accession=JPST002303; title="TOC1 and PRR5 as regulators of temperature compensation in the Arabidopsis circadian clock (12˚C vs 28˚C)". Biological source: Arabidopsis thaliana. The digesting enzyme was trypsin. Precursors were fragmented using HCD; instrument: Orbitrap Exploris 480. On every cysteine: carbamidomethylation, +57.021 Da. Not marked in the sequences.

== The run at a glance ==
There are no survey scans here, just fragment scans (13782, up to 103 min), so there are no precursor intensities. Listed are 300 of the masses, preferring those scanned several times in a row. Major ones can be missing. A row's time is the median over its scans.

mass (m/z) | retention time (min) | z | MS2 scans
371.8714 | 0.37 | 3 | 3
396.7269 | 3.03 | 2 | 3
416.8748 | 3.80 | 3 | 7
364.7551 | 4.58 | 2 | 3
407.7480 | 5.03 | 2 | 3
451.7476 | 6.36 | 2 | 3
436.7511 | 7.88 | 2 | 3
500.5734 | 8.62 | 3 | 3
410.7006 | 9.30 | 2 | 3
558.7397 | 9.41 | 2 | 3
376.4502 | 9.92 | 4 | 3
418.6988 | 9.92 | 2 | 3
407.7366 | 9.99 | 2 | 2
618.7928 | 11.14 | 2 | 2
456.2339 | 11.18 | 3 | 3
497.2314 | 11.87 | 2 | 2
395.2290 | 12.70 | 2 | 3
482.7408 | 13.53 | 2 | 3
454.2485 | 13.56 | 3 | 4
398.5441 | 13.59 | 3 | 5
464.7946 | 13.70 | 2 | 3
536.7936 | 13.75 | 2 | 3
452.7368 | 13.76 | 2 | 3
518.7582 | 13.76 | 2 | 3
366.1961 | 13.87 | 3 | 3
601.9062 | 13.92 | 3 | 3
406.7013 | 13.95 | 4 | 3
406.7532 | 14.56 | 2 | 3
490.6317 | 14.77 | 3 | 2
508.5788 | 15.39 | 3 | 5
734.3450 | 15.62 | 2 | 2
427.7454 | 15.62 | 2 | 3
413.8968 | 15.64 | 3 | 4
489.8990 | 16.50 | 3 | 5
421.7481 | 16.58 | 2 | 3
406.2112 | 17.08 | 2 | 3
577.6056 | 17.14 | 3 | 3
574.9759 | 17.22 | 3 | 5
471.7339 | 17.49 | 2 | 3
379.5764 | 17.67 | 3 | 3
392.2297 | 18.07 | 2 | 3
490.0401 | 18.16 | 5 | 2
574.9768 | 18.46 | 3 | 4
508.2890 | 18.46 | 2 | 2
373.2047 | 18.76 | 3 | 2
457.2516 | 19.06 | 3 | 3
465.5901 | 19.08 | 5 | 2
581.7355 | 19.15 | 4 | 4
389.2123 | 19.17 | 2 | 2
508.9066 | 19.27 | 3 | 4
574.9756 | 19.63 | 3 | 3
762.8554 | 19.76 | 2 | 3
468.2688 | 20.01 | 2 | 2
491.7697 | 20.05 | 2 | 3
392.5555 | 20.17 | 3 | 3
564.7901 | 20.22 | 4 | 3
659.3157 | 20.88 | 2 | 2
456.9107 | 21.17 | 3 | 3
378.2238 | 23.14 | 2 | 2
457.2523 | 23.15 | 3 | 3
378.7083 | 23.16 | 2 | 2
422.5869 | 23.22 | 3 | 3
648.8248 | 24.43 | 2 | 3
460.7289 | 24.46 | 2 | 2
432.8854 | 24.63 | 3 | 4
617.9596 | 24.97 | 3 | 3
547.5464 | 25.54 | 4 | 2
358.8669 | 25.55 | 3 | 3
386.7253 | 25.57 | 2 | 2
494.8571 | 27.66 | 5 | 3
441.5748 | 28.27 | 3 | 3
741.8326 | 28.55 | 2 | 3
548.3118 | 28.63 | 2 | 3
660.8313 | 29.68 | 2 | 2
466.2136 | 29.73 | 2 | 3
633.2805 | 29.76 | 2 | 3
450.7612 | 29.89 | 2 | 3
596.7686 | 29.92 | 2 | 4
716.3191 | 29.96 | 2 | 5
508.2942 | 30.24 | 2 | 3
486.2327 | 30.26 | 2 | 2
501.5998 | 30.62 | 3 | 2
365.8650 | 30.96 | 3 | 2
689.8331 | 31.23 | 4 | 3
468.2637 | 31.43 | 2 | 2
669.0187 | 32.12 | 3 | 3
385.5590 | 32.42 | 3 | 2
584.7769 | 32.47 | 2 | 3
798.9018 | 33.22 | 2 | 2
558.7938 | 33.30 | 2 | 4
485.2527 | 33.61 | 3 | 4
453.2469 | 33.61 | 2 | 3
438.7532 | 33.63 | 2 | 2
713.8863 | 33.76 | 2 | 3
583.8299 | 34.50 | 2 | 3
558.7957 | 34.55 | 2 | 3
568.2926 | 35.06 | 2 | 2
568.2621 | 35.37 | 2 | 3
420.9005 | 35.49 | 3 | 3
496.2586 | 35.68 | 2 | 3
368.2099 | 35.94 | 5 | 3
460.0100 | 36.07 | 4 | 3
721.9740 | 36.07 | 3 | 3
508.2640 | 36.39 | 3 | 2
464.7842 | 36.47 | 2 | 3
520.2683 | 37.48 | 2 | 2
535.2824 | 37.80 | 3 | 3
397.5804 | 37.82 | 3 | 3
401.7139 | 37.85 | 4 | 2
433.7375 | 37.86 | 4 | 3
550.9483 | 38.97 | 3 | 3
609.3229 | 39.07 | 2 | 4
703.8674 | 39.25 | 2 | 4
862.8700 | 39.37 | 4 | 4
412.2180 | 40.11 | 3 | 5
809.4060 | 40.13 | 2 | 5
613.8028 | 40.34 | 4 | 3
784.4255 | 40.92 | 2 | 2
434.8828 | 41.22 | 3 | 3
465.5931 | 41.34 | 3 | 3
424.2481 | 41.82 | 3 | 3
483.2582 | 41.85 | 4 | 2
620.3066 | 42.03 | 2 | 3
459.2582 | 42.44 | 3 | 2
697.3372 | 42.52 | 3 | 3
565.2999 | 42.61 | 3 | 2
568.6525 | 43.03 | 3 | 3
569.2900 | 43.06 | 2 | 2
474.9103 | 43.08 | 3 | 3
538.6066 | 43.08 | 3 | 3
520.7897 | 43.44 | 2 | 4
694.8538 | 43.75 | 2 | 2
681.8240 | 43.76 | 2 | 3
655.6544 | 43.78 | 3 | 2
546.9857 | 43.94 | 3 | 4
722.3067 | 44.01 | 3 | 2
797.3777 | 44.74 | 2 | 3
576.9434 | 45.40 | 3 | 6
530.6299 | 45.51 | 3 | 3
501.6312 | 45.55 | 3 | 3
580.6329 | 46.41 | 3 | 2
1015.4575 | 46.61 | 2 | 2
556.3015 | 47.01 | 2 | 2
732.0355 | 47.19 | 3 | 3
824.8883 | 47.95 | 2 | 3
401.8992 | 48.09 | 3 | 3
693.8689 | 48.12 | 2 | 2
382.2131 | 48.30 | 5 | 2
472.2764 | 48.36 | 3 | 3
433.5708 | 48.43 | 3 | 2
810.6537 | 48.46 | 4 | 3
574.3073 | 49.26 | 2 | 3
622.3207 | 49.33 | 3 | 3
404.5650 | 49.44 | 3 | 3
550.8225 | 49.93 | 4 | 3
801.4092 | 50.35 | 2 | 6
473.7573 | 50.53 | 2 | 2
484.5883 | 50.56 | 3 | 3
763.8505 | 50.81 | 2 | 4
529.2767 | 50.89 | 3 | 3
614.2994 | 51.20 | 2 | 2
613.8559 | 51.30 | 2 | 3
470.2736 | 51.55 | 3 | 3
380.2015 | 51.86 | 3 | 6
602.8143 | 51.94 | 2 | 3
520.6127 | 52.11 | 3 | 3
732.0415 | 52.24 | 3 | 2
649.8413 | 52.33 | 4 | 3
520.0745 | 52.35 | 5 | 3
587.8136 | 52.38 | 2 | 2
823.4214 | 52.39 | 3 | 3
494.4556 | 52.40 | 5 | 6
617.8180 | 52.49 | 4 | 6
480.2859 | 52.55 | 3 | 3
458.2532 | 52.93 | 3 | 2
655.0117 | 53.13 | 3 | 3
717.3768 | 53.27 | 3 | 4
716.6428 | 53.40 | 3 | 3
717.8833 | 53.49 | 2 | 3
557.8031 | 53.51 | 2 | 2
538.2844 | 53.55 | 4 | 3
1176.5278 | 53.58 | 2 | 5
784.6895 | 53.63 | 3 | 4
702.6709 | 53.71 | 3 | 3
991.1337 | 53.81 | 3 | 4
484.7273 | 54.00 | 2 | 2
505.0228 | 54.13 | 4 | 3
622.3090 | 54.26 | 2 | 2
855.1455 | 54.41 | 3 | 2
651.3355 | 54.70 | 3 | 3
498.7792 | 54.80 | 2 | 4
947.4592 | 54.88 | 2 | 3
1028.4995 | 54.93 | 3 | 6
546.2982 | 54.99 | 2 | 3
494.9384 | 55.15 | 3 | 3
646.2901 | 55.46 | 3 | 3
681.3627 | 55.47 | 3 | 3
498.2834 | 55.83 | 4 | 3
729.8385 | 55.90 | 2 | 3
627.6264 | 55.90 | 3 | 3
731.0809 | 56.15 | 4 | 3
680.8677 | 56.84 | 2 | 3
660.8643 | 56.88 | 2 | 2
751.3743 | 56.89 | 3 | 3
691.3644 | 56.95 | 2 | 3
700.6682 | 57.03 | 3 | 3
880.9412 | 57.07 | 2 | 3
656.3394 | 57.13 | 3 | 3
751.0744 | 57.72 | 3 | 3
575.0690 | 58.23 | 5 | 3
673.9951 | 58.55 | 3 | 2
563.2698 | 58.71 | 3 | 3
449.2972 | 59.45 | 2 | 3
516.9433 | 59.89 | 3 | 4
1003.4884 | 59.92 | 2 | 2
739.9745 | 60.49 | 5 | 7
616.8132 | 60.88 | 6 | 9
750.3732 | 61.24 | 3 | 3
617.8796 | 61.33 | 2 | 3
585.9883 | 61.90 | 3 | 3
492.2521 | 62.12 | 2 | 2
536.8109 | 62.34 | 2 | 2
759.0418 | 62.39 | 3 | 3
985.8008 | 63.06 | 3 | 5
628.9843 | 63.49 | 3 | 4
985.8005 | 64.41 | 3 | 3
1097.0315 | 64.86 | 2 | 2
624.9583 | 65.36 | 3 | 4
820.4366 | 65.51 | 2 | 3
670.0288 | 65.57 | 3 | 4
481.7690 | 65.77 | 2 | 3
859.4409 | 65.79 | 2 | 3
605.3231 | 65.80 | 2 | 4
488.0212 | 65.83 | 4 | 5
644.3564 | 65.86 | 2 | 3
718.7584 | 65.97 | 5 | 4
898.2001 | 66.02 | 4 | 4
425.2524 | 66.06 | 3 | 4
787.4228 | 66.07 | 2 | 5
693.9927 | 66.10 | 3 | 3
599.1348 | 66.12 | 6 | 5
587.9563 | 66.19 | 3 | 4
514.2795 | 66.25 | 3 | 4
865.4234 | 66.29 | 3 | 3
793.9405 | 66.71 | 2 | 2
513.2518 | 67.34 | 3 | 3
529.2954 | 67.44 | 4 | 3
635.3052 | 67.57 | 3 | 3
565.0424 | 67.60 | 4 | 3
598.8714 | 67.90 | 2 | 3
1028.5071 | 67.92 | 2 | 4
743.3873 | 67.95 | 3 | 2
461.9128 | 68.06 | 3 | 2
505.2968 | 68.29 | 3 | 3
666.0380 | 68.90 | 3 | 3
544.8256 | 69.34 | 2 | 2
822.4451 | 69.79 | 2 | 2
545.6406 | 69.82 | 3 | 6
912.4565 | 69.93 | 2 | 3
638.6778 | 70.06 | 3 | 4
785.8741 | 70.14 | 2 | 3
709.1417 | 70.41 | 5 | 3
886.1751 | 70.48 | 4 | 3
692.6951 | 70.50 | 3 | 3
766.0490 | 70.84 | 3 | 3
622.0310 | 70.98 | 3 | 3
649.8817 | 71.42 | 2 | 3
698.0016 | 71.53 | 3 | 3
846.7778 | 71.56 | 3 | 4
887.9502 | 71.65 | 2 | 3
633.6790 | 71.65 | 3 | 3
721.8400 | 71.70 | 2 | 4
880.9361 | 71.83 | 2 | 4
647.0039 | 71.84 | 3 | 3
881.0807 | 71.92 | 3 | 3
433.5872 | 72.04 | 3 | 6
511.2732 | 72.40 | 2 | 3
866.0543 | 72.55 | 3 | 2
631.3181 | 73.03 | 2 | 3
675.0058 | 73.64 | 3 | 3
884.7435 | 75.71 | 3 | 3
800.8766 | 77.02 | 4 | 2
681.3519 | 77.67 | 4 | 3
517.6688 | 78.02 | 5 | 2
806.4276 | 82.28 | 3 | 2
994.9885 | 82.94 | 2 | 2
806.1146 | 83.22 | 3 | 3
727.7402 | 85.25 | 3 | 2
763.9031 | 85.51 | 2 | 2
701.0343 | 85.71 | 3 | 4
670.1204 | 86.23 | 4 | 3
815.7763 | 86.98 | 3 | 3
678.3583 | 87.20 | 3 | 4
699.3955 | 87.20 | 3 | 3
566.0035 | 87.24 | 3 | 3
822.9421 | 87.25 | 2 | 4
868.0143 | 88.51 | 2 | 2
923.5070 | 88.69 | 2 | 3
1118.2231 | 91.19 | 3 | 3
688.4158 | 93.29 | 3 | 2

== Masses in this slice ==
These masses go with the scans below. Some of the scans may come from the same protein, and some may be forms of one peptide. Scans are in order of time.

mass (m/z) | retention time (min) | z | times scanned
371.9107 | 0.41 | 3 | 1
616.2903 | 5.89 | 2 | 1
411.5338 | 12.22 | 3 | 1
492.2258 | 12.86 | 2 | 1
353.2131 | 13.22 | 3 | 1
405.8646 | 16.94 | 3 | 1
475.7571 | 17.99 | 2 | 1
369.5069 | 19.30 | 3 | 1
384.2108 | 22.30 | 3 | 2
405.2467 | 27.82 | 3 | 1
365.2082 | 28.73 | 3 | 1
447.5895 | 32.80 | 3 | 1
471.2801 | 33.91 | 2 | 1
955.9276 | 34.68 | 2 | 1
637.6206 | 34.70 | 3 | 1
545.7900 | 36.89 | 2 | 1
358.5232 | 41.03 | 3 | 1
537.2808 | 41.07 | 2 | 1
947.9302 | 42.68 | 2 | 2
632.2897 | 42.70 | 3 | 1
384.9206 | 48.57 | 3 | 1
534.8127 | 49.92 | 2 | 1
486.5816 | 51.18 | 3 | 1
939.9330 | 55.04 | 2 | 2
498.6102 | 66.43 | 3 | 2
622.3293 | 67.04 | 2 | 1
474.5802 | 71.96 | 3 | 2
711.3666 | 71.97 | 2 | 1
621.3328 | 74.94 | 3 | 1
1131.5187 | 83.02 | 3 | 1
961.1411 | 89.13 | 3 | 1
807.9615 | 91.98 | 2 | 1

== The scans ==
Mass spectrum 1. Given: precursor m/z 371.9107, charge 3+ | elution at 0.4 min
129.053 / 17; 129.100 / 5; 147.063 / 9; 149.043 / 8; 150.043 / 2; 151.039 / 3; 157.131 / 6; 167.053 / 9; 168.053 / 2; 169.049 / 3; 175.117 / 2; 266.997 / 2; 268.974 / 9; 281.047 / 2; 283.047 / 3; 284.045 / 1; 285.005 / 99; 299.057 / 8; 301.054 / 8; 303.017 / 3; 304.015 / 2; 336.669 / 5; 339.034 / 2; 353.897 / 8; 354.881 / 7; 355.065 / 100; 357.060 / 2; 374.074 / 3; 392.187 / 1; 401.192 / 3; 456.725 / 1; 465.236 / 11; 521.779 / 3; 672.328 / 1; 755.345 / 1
Proposed peptide: not identified

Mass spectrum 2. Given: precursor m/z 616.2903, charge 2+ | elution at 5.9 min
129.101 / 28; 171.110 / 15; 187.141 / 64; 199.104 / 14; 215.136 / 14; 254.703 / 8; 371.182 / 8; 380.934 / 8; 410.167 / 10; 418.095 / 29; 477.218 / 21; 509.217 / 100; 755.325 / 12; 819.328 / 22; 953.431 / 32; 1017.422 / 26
Proposed peptide: TLPTSM[Oxidation]ESHGR
How sure: 60%
Source protein: Two-component response regulator-like APRR1 (APRR1, Q9LKL2), if the peptide is right
Interpreted peaks: 509.217 (y9++), 187.141 (a2), 953.431 (y9-CH4SO), 1017.422 (y9), 819.328 (y7), 477.218 (y9-CH4SO++), 171.110 (int. PT-CO), 215.136 (b2), 199.104 (int. PT), 410.167 (y7++)

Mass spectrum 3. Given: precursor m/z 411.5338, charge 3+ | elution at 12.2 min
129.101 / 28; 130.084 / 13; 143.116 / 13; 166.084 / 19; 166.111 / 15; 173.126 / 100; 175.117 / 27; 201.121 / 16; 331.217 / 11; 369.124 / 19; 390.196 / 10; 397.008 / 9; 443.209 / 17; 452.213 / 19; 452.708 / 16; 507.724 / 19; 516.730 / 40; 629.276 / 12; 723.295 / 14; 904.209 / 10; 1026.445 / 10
Proposed peptide: SLEEQAEDRR
How sure: 90%
Source protein: At1g70770 (F15H11.2, Q9S791)
Interpreted peaks: 173.126 (a2), 516.730 (y8++), 175.117 (y1), 507.724 (y8-H2O++), 452.213 (y7++), 443.209 (y7-H2O++), 201.121 (b2), 166.111 (y2++), 331.217 (y2)

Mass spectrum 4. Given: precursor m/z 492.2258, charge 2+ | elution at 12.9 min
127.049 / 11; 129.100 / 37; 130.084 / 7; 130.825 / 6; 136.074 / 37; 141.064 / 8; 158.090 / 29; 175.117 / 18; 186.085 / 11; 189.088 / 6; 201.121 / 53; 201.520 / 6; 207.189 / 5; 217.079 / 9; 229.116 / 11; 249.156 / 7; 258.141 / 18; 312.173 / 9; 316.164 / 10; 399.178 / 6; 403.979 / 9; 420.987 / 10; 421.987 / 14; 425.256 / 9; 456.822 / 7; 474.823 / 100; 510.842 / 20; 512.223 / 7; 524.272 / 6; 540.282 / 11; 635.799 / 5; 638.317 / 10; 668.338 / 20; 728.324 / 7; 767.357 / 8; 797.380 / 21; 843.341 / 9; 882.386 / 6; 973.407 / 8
Proposed peptide: TDENFTTR
How sure: 85%
Source protein: Photosystem I assembly protein Ycf4 (ycf4, P56788)
Interpreted peaks: 158.090 (y1-NH3), 175.117 (y1), 638.317 (y5), 217.079 (b2), 767.357 (y6), 524.272 (y4), 882.386 (y7)

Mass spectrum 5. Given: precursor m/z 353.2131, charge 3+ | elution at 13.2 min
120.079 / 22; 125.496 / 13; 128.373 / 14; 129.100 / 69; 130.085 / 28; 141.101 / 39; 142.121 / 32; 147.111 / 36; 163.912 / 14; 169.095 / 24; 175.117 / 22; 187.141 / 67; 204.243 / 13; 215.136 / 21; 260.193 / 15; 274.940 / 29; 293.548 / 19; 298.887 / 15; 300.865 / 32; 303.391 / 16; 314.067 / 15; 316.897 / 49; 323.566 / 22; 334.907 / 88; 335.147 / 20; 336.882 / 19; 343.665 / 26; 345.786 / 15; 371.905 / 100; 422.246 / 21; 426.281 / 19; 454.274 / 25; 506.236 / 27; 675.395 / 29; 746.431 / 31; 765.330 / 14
Proposed peptide: ITPAKAESIK
How sure: 99%
Source protein: PHD finger protein ALFIN-LIKE 2 (AL2, Q9SRM4) (or a close relative)
Interpreted peaks: 129.100 (y1-H2O), 187.141 (a2), 147.111 (y1), 746.431 (y7), 675.395 (y6), 130.085 (y1-NH3), 215.136 (b2), 422.246 (y8++), 260.193 (y2)

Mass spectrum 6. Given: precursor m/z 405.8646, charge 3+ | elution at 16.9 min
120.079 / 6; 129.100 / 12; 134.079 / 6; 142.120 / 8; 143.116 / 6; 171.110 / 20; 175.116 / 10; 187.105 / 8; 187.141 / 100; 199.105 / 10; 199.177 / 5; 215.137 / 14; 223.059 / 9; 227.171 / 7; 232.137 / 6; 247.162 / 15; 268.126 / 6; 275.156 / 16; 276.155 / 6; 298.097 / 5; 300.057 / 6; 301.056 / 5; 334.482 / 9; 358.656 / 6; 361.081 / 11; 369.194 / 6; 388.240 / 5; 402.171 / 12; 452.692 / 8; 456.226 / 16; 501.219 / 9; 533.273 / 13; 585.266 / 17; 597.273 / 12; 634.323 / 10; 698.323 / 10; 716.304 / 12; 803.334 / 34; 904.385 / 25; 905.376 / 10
Proposed peptide: TLPTSMESHGR
How sure: 99%
Source protein: Two-component response regulator-like APRR1 (APRR1, Q9LKL2)
Interpreted peaks: 187.141 (a2), 803.334 (y7), 904.385 (y8), 171.110 (int. PT-CO), 585.266 (y5), 456.226 (y4), 215.137 (b2), 716.304 (y6), 402.171 (y7++), 175.116 (y1), 199.105 (int. PT), 334.482 (y9+++), 501.219 (y9++), 452.692 (y8++), 369.194 (y3), 232.137 (y2), 358.656 (y6++)

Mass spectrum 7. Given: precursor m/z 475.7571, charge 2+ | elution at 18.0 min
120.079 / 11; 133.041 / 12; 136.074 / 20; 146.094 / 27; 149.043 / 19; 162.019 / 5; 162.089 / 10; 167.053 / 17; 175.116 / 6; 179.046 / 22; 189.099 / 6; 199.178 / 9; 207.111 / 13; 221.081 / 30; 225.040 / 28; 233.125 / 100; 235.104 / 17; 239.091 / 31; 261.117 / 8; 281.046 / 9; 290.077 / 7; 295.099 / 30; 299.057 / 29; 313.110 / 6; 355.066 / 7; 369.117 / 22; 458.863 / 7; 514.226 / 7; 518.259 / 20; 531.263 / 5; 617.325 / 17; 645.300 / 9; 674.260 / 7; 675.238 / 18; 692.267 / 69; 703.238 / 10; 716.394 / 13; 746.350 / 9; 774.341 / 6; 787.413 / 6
Proposed peptide: YAVVTGANR
How sure: 99%
Source protein: (+)-neomenthol dehydrogenase (SDR1, Q9M2E2)
Interpreted peaks: 518.259 (y5), 136.074 (Y immonium), 235.104 (b2), 617.325 (y6), 207.111 (a2), 716.394 (y7), 175.116 (y1)

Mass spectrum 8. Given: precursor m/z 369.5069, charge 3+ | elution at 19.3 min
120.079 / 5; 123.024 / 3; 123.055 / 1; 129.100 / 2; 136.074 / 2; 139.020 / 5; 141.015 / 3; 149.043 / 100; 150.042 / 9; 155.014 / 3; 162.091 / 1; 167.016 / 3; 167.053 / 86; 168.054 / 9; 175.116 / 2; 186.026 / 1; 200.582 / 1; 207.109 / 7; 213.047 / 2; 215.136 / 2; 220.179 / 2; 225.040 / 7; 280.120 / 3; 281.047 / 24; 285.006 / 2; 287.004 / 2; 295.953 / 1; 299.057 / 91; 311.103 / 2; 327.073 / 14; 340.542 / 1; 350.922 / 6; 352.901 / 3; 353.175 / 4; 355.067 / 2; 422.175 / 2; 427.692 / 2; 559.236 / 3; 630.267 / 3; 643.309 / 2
Proposed peptide: SFELAHCSR
How sure: 90%
Source protein: Probable methyltransferase PMT1 (At3g23300, Q8H118) (or a close relative)
Interpreted peaks: 207.109 (a2), 120.079 (F immonium), 630.267 (y5), 559.236 (y4), 280.120 (y4++), 175.116 (y1), 422.175 (y3), 427.692 (y7-H2O++)

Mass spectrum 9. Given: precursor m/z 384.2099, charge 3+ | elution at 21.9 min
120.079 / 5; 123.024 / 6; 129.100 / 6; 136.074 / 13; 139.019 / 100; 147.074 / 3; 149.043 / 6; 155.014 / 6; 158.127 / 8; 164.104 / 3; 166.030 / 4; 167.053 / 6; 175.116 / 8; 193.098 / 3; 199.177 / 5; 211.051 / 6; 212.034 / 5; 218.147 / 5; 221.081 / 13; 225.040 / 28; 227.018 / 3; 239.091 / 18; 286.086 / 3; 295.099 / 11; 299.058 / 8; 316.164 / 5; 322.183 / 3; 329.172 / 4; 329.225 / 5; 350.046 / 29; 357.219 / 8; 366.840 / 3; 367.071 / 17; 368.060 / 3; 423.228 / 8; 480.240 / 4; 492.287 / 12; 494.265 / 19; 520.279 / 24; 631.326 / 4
Proposed peptide: RSIYHATFR
How sure: 99%
Source protein: Proteasome subunit beta type-5-A (PBE1, O23717) (or a close relative)
Interpreted peaks: 520.279 (b4), 494.265 (y4), 136.074 (Y immonium), 492.287 (a4), 175.116 (y1), 423.228 (y3), 357.219 (b3), 120.079 (F immonium), 316.164 (y5++), 329.225 (a3), 631.326 (y5), 329.172 (b5++), 322.183 (y2)

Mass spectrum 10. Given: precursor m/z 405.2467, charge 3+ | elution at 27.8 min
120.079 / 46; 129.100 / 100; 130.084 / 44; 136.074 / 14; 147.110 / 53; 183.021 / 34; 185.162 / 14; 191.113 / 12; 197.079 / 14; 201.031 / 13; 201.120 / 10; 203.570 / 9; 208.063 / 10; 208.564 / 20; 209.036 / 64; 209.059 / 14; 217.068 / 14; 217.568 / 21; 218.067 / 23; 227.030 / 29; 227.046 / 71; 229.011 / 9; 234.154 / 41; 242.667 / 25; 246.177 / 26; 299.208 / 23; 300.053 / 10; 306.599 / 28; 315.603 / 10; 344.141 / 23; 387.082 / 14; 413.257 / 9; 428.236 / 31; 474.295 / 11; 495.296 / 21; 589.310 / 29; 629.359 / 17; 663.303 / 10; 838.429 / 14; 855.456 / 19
Proposed peptide: KRQVIDDIVK
How sure: 99%
Source protein: ATP synthase subunit delta, chloroplastic (ATPD, Q9SSS9)
Interpreted peaks: 129.100 (y1-H2O), 147.110 (y1), 130.084 (y1-NH3), 428.236 (b7++), 589.310 (y5), 246.177 (y2), 344.141 (int. IDD), 495.296 (b4-NH3), 855.456 (b7), 838.429 (b7-NH3), 474.295 (y4), 413.257 (b3)

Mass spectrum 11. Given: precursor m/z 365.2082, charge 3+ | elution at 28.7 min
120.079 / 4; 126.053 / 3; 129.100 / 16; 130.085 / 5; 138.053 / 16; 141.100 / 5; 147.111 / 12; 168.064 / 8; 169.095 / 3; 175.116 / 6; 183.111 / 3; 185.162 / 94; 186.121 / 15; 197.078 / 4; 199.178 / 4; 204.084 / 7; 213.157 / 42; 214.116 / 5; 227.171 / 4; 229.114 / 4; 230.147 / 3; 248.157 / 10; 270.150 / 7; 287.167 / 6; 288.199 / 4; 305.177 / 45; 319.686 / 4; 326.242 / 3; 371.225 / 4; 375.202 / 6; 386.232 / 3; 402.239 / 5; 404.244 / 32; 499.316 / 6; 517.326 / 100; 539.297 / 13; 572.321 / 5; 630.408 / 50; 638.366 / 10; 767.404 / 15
Proposed peptide: INVEVHNIR
How sure: 90%
Source protein: hypothetical protein (AXX17_At1g03340, A0A178WEF3)
Interpreted peaks: 767.404 (y6), 539.297 (y4), 638.366 (y5), 270.150 (y4++), 175.116 (y1), 375.202 (y6-H2O++), 402.239 (y3), 288.199 (y2), 319.686 (y5++)

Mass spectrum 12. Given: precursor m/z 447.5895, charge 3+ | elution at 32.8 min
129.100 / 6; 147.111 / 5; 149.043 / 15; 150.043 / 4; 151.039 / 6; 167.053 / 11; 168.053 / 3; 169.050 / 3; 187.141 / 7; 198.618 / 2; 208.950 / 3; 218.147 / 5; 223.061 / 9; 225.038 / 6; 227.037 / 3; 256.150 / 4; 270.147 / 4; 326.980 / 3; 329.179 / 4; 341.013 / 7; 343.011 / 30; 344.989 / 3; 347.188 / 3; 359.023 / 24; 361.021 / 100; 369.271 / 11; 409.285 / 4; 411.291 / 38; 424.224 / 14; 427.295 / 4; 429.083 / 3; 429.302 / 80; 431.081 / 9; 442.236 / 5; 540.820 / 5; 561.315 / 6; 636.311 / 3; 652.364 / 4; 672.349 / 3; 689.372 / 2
Proposed peptide: EGRVPLQTIEAK
How sure: 90%
Source protein: Small ribosomal subunit protein uS3c (rps3, P56798)
Interpreted peaks: 424.224 (b4-H2O), 129.100 (y1-H2O), 561.315 (y5), 442.236 (b4), 218.147 (y2), 147.111 (y1), 652.364 (b6), 270.147 (b5++), 329.179 (y3-H2O), 347.188 (y3), 672.349 (y6-NH3), 689.372 (y6)

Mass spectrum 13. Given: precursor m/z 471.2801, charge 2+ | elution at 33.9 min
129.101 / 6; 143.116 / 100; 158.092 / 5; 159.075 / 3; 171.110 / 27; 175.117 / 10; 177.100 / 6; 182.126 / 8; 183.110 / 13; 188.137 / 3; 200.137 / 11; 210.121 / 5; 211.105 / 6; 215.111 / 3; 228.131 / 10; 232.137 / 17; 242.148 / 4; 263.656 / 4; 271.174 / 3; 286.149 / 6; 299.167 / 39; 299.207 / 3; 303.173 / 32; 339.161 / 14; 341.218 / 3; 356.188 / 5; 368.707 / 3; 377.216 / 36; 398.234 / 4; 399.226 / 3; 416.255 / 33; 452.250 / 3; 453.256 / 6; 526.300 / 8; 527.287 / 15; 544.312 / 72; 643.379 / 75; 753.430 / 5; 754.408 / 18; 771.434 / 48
Proposed peptide: GIQVQIAGR
How sure: 99%
Source protein: Small ribosomal subunit protein uS3c (rps3, P56798)
Interpreted peaks: 143.116 (a2), 643.379 (y6), 544.312 (y5), 771.434 (y7), 299.167 (b3), 416.255 (y4), 303.173 (y3), 171.110 (b2), 754.408 (y7-NH3), 232.137 (y2), 527.287 (y5-NH3), 200.137 (int. QV-CO), 228.131 (int. QV), 175.117 (y1), 286.149 (y3-NH3), 158.092 (y1-NH3), 356.188 (int. QVQ), 242.148 (int. IQ), 398.234 (b4), 215.111 (y2-NH3), 271.174 (a3), 399.226 (y4-NH3)

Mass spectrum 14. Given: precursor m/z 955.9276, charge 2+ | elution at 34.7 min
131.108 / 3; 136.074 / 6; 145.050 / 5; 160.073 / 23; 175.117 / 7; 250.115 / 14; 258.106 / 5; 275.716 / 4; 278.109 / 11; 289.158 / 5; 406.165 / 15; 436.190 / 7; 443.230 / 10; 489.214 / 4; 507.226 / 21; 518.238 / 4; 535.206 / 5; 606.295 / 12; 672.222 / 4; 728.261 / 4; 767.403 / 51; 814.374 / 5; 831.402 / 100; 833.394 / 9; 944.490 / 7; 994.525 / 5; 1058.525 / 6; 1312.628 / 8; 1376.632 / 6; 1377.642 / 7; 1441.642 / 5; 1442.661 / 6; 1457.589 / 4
Proposed peptide: NYQEGNM[Oxidation]NIPQVAM[Oxidation]NR
How sure: 99%
Source protein: Two-component response regulator-like APRR1 (APRR1, Q9LKL2)
Interpreted peaks: 831.402 (y7), 767.403 (y7-CH4SO), 507.226 (y4), 406.165 (b3), 250.115 (a2), 606.295 (y5), 278.109 (b2), 443.230 (y4-CH4SO), 1312.628 (y12-CH4SO), 1377.642 (y12 isotope), 436.190 (y3), 944.490 (y8), 175.117 (y1), 1058.525 (y9), 136.074 (Y immonium), 1376.632 (y12), 258.106 (int. QE), 289.158 (y2), 814.374 (y7-NH3), 535.206 (b4), 994.525 (y9-CH4SO), 489.214 (y4-H2O)

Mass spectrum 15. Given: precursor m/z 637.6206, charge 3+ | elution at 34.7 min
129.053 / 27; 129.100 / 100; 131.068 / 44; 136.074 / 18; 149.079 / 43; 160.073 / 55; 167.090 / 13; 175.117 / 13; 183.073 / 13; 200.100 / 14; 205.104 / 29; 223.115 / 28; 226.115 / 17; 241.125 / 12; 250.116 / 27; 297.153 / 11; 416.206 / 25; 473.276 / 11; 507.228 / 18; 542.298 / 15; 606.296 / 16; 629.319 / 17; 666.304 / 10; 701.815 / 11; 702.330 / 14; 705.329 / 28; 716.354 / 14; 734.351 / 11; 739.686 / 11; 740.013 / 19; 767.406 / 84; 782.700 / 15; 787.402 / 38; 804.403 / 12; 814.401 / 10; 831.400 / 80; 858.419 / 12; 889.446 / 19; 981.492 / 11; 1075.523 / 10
The same neutral mass as scan 14, in a different charge state and at about the same time. The peaks in common include that scan's y1, y4, y5 and y7.
Proposed peptide: NYQEGNM[Oxidation]NIPQVAM[Oxidation]NR
How sure: 90%
Source protein: Two-component response regulator-like APRR1 (APRR1, Q9LKL2)
Interpreted peaks: 767.406 (y7-CH4SO), 831.400 (y7), 250.116 (a2), 416.206 (y7++), 136.074 (Y immonium), 507.228 (y4), 606.296 (y5), 542.298 (y5-CH4SO), 175.117 (y1), 734.351 (y6)

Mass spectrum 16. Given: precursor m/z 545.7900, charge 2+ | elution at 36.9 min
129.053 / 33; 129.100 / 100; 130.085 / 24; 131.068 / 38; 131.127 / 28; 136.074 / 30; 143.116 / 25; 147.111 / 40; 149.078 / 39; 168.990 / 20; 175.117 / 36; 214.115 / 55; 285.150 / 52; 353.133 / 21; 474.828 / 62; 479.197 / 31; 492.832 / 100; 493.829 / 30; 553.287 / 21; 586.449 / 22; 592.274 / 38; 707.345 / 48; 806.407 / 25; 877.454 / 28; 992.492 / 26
Proposed peptide: VNAVCPGFVK
How sure: 90%
Source protein: (+)-neomenthol dehydrogenase (SDR1, Q9M2E2)
Interpreted peaks: 129.100 (y1-H2O), 214.115 (b2), 285.150 (b3), 707.345 (y6), 147.111 (y1), 877.454 (y8), 806.407 (y7), 130.085 (y1-NH3)

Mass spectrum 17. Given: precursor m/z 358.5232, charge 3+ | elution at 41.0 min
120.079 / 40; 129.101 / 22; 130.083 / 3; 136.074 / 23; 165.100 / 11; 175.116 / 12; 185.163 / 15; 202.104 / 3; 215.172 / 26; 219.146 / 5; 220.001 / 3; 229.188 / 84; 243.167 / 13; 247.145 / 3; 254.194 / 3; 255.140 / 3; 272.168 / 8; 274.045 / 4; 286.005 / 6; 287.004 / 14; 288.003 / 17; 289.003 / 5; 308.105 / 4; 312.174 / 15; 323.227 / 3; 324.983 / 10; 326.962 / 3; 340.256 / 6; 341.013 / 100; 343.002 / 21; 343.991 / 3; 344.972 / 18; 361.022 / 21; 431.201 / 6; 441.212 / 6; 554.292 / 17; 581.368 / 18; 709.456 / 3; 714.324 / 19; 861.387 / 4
Proposed peptide: LVFCLEHR
How sure: 99%
Source protein: Zinc finger AN1 domain-containing stress-associated protein 12 (SAP12, Q67YE6)
Interpreted peaks: 120.079 (F immonium), 714.324 (y5), 554.292 (y4), 185.163 (a2), 312.174 (y2), 175.116 (y1), 441.212 (y3), 431.201 (y6++), 861.387 (y6)

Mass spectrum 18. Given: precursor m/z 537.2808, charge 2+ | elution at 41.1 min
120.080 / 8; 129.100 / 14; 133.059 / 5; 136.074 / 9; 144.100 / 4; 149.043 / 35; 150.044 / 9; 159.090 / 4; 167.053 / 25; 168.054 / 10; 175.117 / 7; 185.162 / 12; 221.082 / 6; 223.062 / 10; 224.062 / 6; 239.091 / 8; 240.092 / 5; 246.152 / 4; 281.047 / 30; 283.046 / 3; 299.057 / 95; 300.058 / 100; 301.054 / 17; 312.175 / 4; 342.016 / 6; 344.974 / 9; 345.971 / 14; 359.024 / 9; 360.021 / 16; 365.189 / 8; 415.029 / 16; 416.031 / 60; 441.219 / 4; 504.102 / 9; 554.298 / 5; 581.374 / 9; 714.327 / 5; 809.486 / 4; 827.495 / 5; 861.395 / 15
The same neutral mass as scan 17, in a different charge state and at about the same time. Shared peaks include scan 17's y1, y2, y3, y4, y5 and y6.
Proposed peptide: LVFCLEHR
How sure: 90%
Source protein: Zinc finger AN1 domain-containing stress-associated protein 12 (SAP12, Q67YE6)
Interpreted peaks: 861.395 (y6), 185.162 (a2), 120.080 (F immonium), 175.117 (y1), 554.298 (y4), 714.327 (y5), 312.175 (y2), 441.219 (y3)

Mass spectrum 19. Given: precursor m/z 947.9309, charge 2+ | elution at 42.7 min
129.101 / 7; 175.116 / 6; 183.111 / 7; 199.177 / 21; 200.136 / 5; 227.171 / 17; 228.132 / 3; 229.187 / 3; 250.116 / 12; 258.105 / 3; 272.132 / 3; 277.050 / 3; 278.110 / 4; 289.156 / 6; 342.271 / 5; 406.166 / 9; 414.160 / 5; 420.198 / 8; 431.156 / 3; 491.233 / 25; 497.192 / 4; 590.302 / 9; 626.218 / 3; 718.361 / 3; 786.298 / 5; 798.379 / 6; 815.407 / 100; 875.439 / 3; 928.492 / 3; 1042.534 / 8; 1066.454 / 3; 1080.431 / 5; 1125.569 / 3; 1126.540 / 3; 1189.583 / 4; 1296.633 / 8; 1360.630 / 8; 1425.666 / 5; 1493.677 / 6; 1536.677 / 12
Compared with scan 15, the neutral mass is about 15.99 Da lighter. Shared peaks include that scan's y1. Shifted by that mass: scan 15's y4 to 491.233, y5 to 590.302, y6 to 718.361, y7 to 815.407.
Proposed peptide: NYQEGNM[Oxidation]NIPQVAMNR
How sure: 99%
Source protein: Two-component response regulator-like APRR1 (APRR1, Q9LKL2)
Interpreted peaks: 815.407 (y7), 491.233 (y4), 250.116 (a2), 590.302 (y5), 406.166 (b3), 1042.534 (y9), 420.198 (y3), 1296.633 (y12-CH4SO), 1360.630 (y12), 289.156 (y2), 175.116 (y1), 798.379 (y7-NH3), 1080.431 (b9), 1425.666 (y13-CH4SO), 200.136 (int. NI-CO), 278.110 (b2), 1189.583 (y10), 228.132 (int. NI), 1125.569 (y10-CH4SO), 258.105 (int. QE), 928.492 (y8), 272.132 (y2-NH3), 718.361 (y6)

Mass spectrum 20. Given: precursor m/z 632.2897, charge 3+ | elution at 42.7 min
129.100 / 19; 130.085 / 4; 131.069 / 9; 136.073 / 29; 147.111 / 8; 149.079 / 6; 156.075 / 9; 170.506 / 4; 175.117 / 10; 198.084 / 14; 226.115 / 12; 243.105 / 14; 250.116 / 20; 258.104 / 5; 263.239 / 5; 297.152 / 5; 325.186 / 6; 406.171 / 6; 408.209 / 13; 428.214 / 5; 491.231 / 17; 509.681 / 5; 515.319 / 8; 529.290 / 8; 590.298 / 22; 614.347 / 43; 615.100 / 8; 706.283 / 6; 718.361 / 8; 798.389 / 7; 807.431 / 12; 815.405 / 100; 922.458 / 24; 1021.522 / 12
The same neutral mass as scan 19, in a different charge state and at about the same time. Shared peaks include scan 19's b3, y1, y4, y5, y6 and y7.
Proposed peptide: NYQEGNM[Oxidation]NIPQVAMNR
How sure: 90%
Source protein: Two-component response regulator-like APRR1 (APRR1, Q9LKL2)
Interpreted peaks: 815.405 (y7), 136.073 (Y immonium), 590.298 (y5), 250.116 (a2), 491.231 (y4), 408.209 (y7++), 226.115 (int. PQ), 175.117 (y1), 718.361 (y6), 798.389 (y7-NH3), 406.171 (b3), 325.186 (int. NIP), 706.283 (b6), 258.104 (int. QE)

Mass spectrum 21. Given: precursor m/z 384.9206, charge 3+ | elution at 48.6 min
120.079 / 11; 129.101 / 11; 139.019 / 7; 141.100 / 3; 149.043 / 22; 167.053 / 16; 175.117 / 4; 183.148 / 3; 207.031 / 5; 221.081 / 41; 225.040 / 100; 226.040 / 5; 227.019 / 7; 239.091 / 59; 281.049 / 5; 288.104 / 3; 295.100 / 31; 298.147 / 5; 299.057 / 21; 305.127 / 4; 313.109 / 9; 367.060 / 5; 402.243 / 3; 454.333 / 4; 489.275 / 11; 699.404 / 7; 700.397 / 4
Proposed peptide: LLKVPISNIR
How sure: 90%
Source protein: Translation factor GUF1 homolog, chloroplastic (At5g08650, Q9FNM5)
Interpreted peaks: 489.275 (y4), 699.404 (y6), 175.117 (y1), 454.333 (b4), 402.243 (y3)

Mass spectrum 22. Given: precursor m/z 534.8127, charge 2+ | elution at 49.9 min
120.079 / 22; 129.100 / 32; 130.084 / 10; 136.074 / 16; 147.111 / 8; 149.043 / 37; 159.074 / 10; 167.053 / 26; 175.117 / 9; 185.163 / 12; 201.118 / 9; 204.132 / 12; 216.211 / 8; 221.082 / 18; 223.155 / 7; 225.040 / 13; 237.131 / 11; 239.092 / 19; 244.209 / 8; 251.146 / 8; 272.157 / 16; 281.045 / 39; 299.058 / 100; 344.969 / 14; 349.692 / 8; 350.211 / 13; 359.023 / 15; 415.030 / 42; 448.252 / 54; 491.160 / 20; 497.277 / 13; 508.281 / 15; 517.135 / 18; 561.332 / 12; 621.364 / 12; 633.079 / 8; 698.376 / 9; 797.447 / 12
Proposed peptide: TGIVHIPFGK
How sure: 99%
Source protein: Large ribosomal subunit protein uL1c (RPL1, Q9LY66)
Interpreted peaks: 448.252 (y4), 129.100 (y1-H2O), 120.079 (F immonium), 272.157 (b3), 508.281 (b5), 350.211 (int. IVH), 204.132 (y2), 561.332 (y5), 621.364 (b6), 130.084 (y1-NH3), 159.074 (b2), 147.111 (y1)

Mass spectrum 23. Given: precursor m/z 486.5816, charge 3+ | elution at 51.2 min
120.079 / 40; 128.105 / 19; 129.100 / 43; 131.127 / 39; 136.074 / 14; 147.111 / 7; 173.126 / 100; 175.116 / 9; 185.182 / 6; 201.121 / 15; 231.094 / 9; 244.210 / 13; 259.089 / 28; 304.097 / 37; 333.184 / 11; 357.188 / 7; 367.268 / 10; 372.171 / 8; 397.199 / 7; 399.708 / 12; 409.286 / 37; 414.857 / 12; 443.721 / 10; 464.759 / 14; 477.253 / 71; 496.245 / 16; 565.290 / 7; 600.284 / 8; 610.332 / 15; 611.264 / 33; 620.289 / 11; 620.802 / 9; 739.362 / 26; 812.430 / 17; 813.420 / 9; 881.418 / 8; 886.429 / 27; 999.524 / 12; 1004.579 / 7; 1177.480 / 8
Proposed peptide: TVEEIFKDYSAR
How sure: 99%
Source protein: PHD finger protein ALFIN-LIKE 2 (AL2, Q9SRM4)
Interpreted peaks: 173.126 (a2), 120.079 (F immonium), 611.264 (y5), 886.429 (y7), 739.362 (y6), 496.245 (y4), 201.121 (b2), 136.074 (Y immonium), 999.524 (y8), 620.289 (y10-H2O++), 333.184 (y3), 443.721 (y7++), 175.116 (y1), 372.171 (int. EEI)

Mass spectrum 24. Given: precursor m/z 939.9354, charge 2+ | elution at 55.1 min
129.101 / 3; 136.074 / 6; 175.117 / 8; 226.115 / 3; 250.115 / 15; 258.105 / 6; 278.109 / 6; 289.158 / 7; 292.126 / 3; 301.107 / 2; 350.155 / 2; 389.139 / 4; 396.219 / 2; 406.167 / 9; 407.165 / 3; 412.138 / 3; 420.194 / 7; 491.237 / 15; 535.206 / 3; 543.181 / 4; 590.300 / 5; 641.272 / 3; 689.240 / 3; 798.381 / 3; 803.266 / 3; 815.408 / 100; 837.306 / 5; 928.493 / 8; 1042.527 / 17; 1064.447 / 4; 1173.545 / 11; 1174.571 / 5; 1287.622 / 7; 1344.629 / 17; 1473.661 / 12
Compared with scan 19, the neutral mass is about 15.99 Da lighter. The peaks in common include scan 19's y1, y2, y3, y4, y5, y7, y8 and y9. Moved by the same mass: that scan's b9 to 1064.447, y12 to 1344.629.
Proposed peptide: NYQEGNMNIPQVAMNR
How sure: 99%
Source protein: Two-component response regulator-like APRR1 (APRR1, Q9LKL2)
Interpreted peaks: 815.408 (y7), 1344.629 (y12), 1042.527 (y9), 491.237 (y4), 250.115 (a2), 1473.661 (y13), 406.167 (b3), 928.493 (y8), 175.117 (y1), 289.158 (y2), 420.194 (y3), 1287.622 (y11), 258.105 (int. QE), 136.074 (Y immonium), 278.109 (b2), 590.300 (y5), 837.306 (b7), 1064.447 (b9), 389.139 (b3-NH3), 798.381 (y7-NH3), 292.126 (int. YQ), 226.115 (int. PQ), 689.240 (b6-NH3), 535.206 (b4), 396.219 (int. PQVA)

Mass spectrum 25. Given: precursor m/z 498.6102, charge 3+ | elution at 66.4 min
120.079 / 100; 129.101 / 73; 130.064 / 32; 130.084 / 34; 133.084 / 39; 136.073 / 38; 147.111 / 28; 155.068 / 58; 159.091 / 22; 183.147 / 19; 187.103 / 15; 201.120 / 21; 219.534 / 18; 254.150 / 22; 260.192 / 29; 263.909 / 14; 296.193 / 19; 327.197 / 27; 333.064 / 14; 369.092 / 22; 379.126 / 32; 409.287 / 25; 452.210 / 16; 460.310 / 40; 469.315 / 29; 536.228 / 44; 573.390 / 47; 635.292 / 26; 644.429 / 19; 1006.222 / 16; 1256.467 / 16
Proposed peptide: KEYDVNTAISLLK
How sure: 99%
Source protein: Large ribosomal subunit protein uL1c (RPL1, Q9LY66)
Interpreted peaks: 129.101 (y1-H2O), 573.390 (y5), 536.228 (b4), 460.310 (y4), 136.073 (Y immonium), 130.084 (y1-NH3), 260.192 (y2), 147.111 (y1), 635.292 (b5), 644.429 (y6), 452.210 (b8-H2O++)

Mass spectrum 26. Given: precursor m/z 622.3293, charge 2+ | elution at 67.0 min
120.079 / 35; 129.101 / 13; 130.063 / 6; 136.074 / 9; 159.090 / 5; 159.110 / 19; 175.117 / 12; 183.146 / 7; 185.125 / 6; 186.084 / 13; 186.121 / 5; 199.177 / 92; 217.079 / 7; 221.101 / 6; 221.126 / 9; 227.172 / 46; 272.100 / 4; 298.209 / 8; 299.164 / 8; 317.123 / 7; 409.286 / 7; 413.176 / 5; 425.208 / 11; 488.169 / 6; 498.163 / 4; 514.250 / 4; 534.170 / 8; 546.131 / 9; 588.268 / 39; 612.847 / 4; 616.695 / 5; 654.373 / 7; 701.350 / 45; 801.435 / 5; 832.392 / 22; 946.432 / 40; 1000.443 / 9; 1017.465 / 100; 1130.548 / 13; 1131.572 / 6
Proposed peptide: LLANMLYSYR
How sure: 99%
Source protein: Proteasome subunit beta type-5-A (PBE1, O23717) (or a close relative)
Interpreted peaks: 1017.465 (y8), 199.177 (a2), 227.172 (b2), 701.350 (y5), 946.432 (y7), 588.268 (y4), 832.392 (y6), 186.084 (int. AN), 1130.548 (y9), 175.117 (y1), 425.208 (y3), 136.074 (Y immonium), 1000.443 (y8-NH3), 299.164 (int. LAN), 298.209 (b3), 317.123 (int. ANM), 185.125 (int. LA)

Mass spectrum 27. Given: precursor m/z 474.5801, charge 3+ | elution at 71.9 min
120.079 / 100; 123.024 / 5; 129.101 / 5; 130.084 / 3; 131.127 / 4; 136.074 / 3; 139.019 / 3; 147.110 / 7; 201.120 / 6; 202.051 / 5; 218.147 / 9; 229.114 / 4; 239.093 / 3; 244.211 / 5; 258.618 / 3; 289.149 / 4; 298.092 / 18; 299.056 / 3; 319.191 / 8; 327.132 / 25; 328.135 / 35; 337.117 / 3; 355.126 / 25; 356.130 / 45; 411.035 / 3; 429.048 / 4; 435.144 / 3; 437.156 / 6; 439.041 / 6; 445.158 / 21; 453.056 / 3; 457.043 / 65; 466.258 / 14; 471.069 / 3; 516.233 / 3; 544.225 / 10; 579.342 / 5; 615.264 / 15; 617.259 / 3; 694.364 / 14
Proposed peptide: CHFVAIDIFTAK
How sure: 99%
Source protein: Eukaryotic translation initiation factor 5A-2 (ELF5A-2, Q93VP3)
Interpreted peaks: 120.079 (F immonium), 445.158 (b3), 298.092 (b2), 615.264 (b5), 466.258 (y4), 694.364 (y6), 544.225 (b4), 218.147 (y2), 319.191 (y3), 147.110 (y1), 201.120 (y2-NH3), 579.342 (y5), 129.101 (y1-H2O), 229.114 (int. ID), 130.084 (y1-NH3), 516.233 (a4)

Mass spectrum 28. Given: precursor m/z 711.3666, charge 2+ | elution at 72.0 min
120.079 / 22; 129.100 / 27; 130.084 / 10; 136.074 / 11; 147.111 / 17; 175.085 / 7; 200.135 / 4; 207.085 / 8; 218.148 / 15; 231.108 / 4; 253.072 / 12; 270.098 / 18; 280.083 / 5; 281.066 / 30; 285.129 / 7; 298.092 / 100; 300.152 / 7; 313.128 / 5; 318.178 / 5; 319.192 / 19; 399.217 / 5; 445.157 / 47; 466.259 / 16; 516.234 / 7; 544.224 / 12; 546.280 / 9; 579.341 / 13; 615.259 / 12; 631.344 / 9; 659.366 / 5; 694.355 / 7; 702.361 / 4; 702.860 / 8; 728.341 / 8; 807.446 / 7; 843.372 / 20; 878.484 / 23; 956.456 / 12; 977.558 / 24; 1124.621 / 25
The same neutral mass as scan 27, at another charge and at about the same time. Shared peaks include that scan's b4, b5, y1, y2, y3, y4, y5 and y6.
Proposed peptide: CHFVAIDIFTAK
How sure: 99%
Source protein: Eukaryotic translation initiation factor 5A-2 (ELF5A-2, Q93VP3)
Interpreted peaks: 298.092 (b2), 445.157 (b3), 129.100 (y1-H2O), 1124.621 (y10), 977.558 (y9), 878.484 (y8), 120.079 (F immonium), 843.372 (b7), 319.192 (y3), 270.098 (a2), 147.111 (y1), 466.259 (y4), 218.148 (y2), 579.341 (y5), 956.456 (b8), 615.259 (b5), 544.224 (b4), 130.084 (y1-NH3), 631.344 (y11++), 728.341 (b6), 285.129 (int. HF), 807.446 (y7), 694.355 (y6), 516.234 (a4), 300.152 (int. AID), 399.217 (int. VAID), 318.178 (int. FVA), 280.083 (b2-H2O), 200.135 (y2-H2O), 702.361 (precursor-H2O++)

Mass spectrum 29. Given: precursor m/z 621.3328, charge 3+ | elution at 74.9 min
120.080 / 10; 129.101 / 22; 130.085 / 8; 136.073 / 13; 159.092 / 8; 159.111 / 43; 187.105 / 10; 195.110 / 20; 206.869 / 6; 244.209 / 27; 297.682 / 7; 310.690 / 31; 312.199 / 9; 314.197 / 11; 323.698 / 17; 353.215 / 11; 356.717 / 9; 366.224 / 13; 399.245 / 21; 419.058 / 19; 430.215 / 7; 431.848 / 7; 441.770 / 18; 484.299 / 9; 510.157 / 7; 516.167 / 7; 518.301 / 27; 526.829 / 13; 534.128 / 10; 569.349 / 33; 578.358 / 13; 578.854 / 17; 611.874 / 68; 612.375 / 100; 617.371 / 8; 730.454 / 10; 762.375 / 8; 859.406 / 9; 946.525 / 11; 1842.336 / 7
Proposed peptide: RVLFTLTDGPDEPFVR
How sure: 90%
Source protein: Glutamate--tRNA ligase, cytoplasmic (At5g26710, O82462)
Interpreted peaks: 518.301 (y4), 946.525 (b8), 730.454 (b6), 120.080 (b2-NH3++), 762.375 (y6), 617.371 (b5), 430.215 (y7++)

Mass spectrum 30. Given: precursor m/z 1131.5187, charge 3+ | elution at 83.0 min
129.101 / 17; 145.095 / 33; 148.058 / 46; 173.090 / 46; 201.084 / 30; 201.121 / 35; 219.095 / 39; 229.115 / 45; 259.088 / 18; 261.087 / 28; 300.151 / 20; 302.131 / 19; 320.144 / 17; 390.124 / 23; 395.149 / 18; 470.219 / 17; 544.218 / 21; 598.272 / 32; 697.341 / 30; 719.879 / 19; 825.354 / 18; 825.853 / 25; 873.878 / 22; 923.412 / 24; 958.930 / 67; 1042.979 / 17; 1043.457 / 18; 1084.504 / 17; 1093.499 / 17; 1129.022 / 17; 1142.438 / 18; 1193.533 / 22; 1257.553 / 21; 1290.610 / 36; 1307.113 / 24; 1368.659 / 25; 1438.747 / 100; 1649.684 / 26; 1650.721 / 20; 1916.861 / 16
Proposed peptide: LSGDDVGELHYHYYPVAPATAEQVMEEATAE
How sure: 90%
Source protein: Proteasome subunit beta type-5-A (PBE1, O23717)
Interpreted peaks: 958.930 (b17++), 173.090 (int. AT), 148.058 (y1), 219.095 (y2), 201.121 (b2), 145.095 (int. AT-CO), 598.272 (int. PATAEQ), 201.084 (y2-H2O), 261.087 (int. ME), 1649.684 (b14), 825.853 (b14++ isotope), 923.412 (b16++), 1307.113 (b24++), 873.878 (b15++), 1193.533 (b22++), 1257.553 (b23++), 300.151 (int. GEL), 302.131 (y3-H2O), 825.354 (b14++), 259.088 (int. EE), 1129.022 (b21++), 1042.979 (b19++), 1093.499 (b20++), 320.144 (y3), 1084.504 (b20-H2O++), 470.219 (int. PATAE), 1916.861 (b17)

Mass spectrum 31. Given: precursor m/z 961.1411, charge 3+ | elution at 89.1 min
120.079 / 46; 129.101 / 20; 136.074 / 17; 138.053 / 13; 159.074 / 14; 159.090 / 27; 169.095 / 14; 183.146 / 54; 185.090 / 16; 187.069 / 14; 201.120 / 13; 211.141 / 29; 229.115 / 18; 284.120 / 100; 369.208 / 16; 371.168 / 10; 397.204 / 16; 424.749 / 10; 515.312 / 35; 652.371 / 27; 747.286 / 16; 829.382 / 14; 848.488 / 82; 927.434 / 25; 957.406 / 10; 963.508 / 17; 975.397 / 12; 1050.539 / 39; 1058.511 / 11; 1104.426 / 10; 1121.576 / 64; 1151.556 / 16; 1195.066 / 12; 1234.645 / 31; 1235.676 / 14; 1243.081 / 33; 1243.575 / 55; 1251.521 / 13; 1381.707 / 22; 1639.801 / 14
Proposed peptide: DAPLPSWSSSDVEEFIASDPVHGPTLK
How sure: 90%
Source protein: Succinate dehydrogenase subunit 6, mitochondrial (SDH6, Q941A6)
Interpreted peaks: 284.120 (b3), 848.488 (y8), 1121.576 (y11), 1243.575 (y23++ isotope), 183.146 (int. PL-CO), 120.079 (F immonium), 1050.539 (y10), 515.312 (y5), 1243.081 (y23++), 1234.645 (y12), 211.141 (int. PL), 652.371 (y6), 159.090 (W immonium), 1381.707 (y13), 129.101 (y1-H2O), 229.115 (int. VE), 963.508 (y9), 369.208 (a4), 397.204 (b4), 185.090 (int. PS), 159.074 (a2), 187.069 (b2), 169.095 (int. AP), 1639.801 (y15), 201.120 (int. VE-CO), 371.168 (int. PSW), 424.749 (y8++)

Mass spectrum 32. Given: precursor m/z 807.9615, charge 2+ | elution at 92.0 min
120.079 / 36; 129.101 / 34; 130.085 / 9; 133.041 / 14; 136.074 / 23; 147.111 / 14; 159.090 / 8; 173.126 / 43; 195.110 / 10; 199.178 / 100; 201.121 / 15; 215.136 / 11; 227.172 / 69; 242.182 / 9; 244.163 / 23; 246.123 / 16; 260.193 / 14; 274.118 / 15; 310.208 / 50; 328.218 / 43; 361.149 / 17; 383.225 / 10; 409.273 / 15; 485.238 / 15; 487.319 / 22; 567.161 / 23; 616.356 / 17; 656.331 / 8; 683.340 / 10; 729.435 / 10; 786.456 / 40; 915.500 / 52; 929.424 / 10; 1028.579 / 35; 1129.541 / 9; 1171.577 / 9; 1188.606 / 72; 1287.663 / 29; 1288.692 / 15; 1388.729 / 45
Proposed peptide: IITVCLEGLENILK
How sure: 99%
Source protein: Importin subunit alpha-2 (IMPA2, F4JL11) (or a close relative)
Interpreted peaks: 199.178 (a2), 1188.606 (y10), 227.172 (b2), 915.500 (y8), 310.208 (b3-H2O), 1388.729 (y12), 328.218 (b3), 173.126 (int. TV-CO), 786.456 (y7), 1028.579 (y9), 129.101 (y1-H2O), 1287.663 (y11), 487.319 (y4), 616.356 (y5), 361.149 (int. TVC), 246.123 (int. CL-CO), 409.273 (b4-H2O), 274.118 (int. CL), 201.121 (int. TV), 133.041 (C(cam) immonium), 260.193 (y2), 147.111 (y1), 215.136 (int. IT), 729.435 (y6), 1171.577 (y10-NH3), 130.085 (y1-NH3), 242.182 (y2-H2O)

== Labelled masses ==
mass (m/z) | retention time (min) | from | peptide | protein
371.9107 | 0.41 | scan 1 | unknown | -
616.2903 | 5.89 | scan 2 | TLPTSM[Oxidation]ESHGR (uncertain) | APRR1, if the peptide is right
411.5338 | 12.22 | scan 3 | SLEEQAEDRR | F15H11.2
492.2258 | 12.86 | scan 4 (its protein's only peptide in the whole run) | TDENFTTR | ycf4 (rests on one peptide)
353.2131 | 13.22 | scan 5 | ITPAKAESIK | AL2 (or a close relative)
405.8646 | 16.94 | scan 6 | TLPTSMESHGR | APRR1
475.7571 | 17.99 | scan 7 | YAVVTGANR | SDR1
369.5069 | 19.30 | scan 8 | SFELAHCSR | At3g23300 (or a close relative)
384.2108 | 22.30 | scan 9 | RSIYHATFR | PBE1 (or a close relative)
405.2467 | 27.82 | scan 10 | KRQVIDDIVK | ATPD
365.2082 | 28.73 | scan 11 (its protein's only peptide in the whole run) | INVEVHNIR | hypothetical protein (A0A178WEF3) (rests on one peptide)
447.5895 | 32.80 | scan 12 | EGRVPLQTIEAK | rps3
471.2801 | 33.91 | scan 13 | GIQVQIAGR | rps3
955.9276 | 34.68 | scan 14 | NYQEGNM[Oxidation]NIPQVAM[Oxidation]NR | APRR1
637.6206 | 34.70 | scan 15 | NYQEGNM[Oxidation]NIPQVAM[Oxidation]NR | APRR1
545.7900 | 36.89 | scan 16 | VNAVCPGFVK | SDR1
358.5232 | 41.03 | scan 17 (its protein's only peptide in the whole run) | LVFCLEHR | SAP12 (rests on one peptide)
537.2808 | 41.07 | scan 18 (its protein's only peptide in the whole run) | LVFCLEHR | SAP12 (rests on one peptide)
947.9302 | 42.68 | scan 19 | NYQEGNM[Oxidation]NIPQVAMNR | APRR1
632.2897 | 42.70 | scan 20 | NYQEGNM[Oxidation]NIPQVAMNR | APRR1
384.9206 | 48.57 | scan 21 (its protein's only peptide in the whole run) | LLKVPISNIR | At5g08650 (rests on one peptide)
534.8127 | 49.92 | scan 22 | TGIVHIPFGK | RPL1
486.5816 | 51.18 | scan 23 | TVEEIFKDYSAR | AL2
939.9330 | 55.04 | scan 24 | NYQEGNMNIPQVAMNR | APRR1
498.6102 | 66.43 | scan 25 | KEYDVNTAISLLK | RPL1
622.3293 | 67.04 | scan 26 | LLANMLYSYR | PBE1 (or a close relative)
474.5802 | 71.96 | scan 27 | CHFVAIDIFTAK | ELF5A-2
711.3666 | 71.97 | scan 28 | CHFVAIDIFTAK | ELF5A-2
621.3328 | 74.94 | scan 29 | RVLFTLTDGPDEPFVR | At5g26710
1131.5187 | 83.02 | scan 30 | LSGDDVGELHYHYYPVAPATAEQVMEEATAE | PBE1
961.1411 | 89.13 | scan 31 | DAPLPSWSSSDVEEFIASDPVHGPTLK | SDH6
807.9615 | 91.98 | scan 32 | IITVCLEGLENILK | IMPA2 (or a close relative)

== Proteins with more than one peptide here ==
- Scans 5 and 23: 2 peptides of PHD finger protein ALFIN-LIKE 2 (AL2, Q9SRM4). These scans cover residues 12-23 and 223-232 of its 246 residues. 1 of the peptides could also come from a close relative.
- Scans 6, 14, 15, 19, 20 and 24: 2 peptides of Two-component response regulator-like APRR1 (APRR1, Q9LKL2). These scans cover residues 400-426 of its 618 residues. Scan 2 may belong here too.
- Scans 7 and 16: 2 peptides of (+)-neomenthol dehydrogenase (SDR1, Q9M2E2). These scans cover residues 8-16 and 243-252 of its 296 residues.
- Scans 9, 26 and 30: 3 peptides of Proteasome subunit beta type-5-A (PBE1, O23717). These scans cover residues 139-148, 215-223 and 244-274 of its 274 residues. 2 of the peptides could also come from a close relative.
- Scans 12 and 13: 2 peptides of Small ribosomal subunit protein uS3c (rps3, P56798). These scans cover residues 159-167 and 181-192 of its 218 residues.
- Scans 22 and 25: 2 peptides of Large ribosomal subunit protein uL1c (RPL1, Q9LY66). These scans cover residues 127-139 and 276-285 of its 346 residues.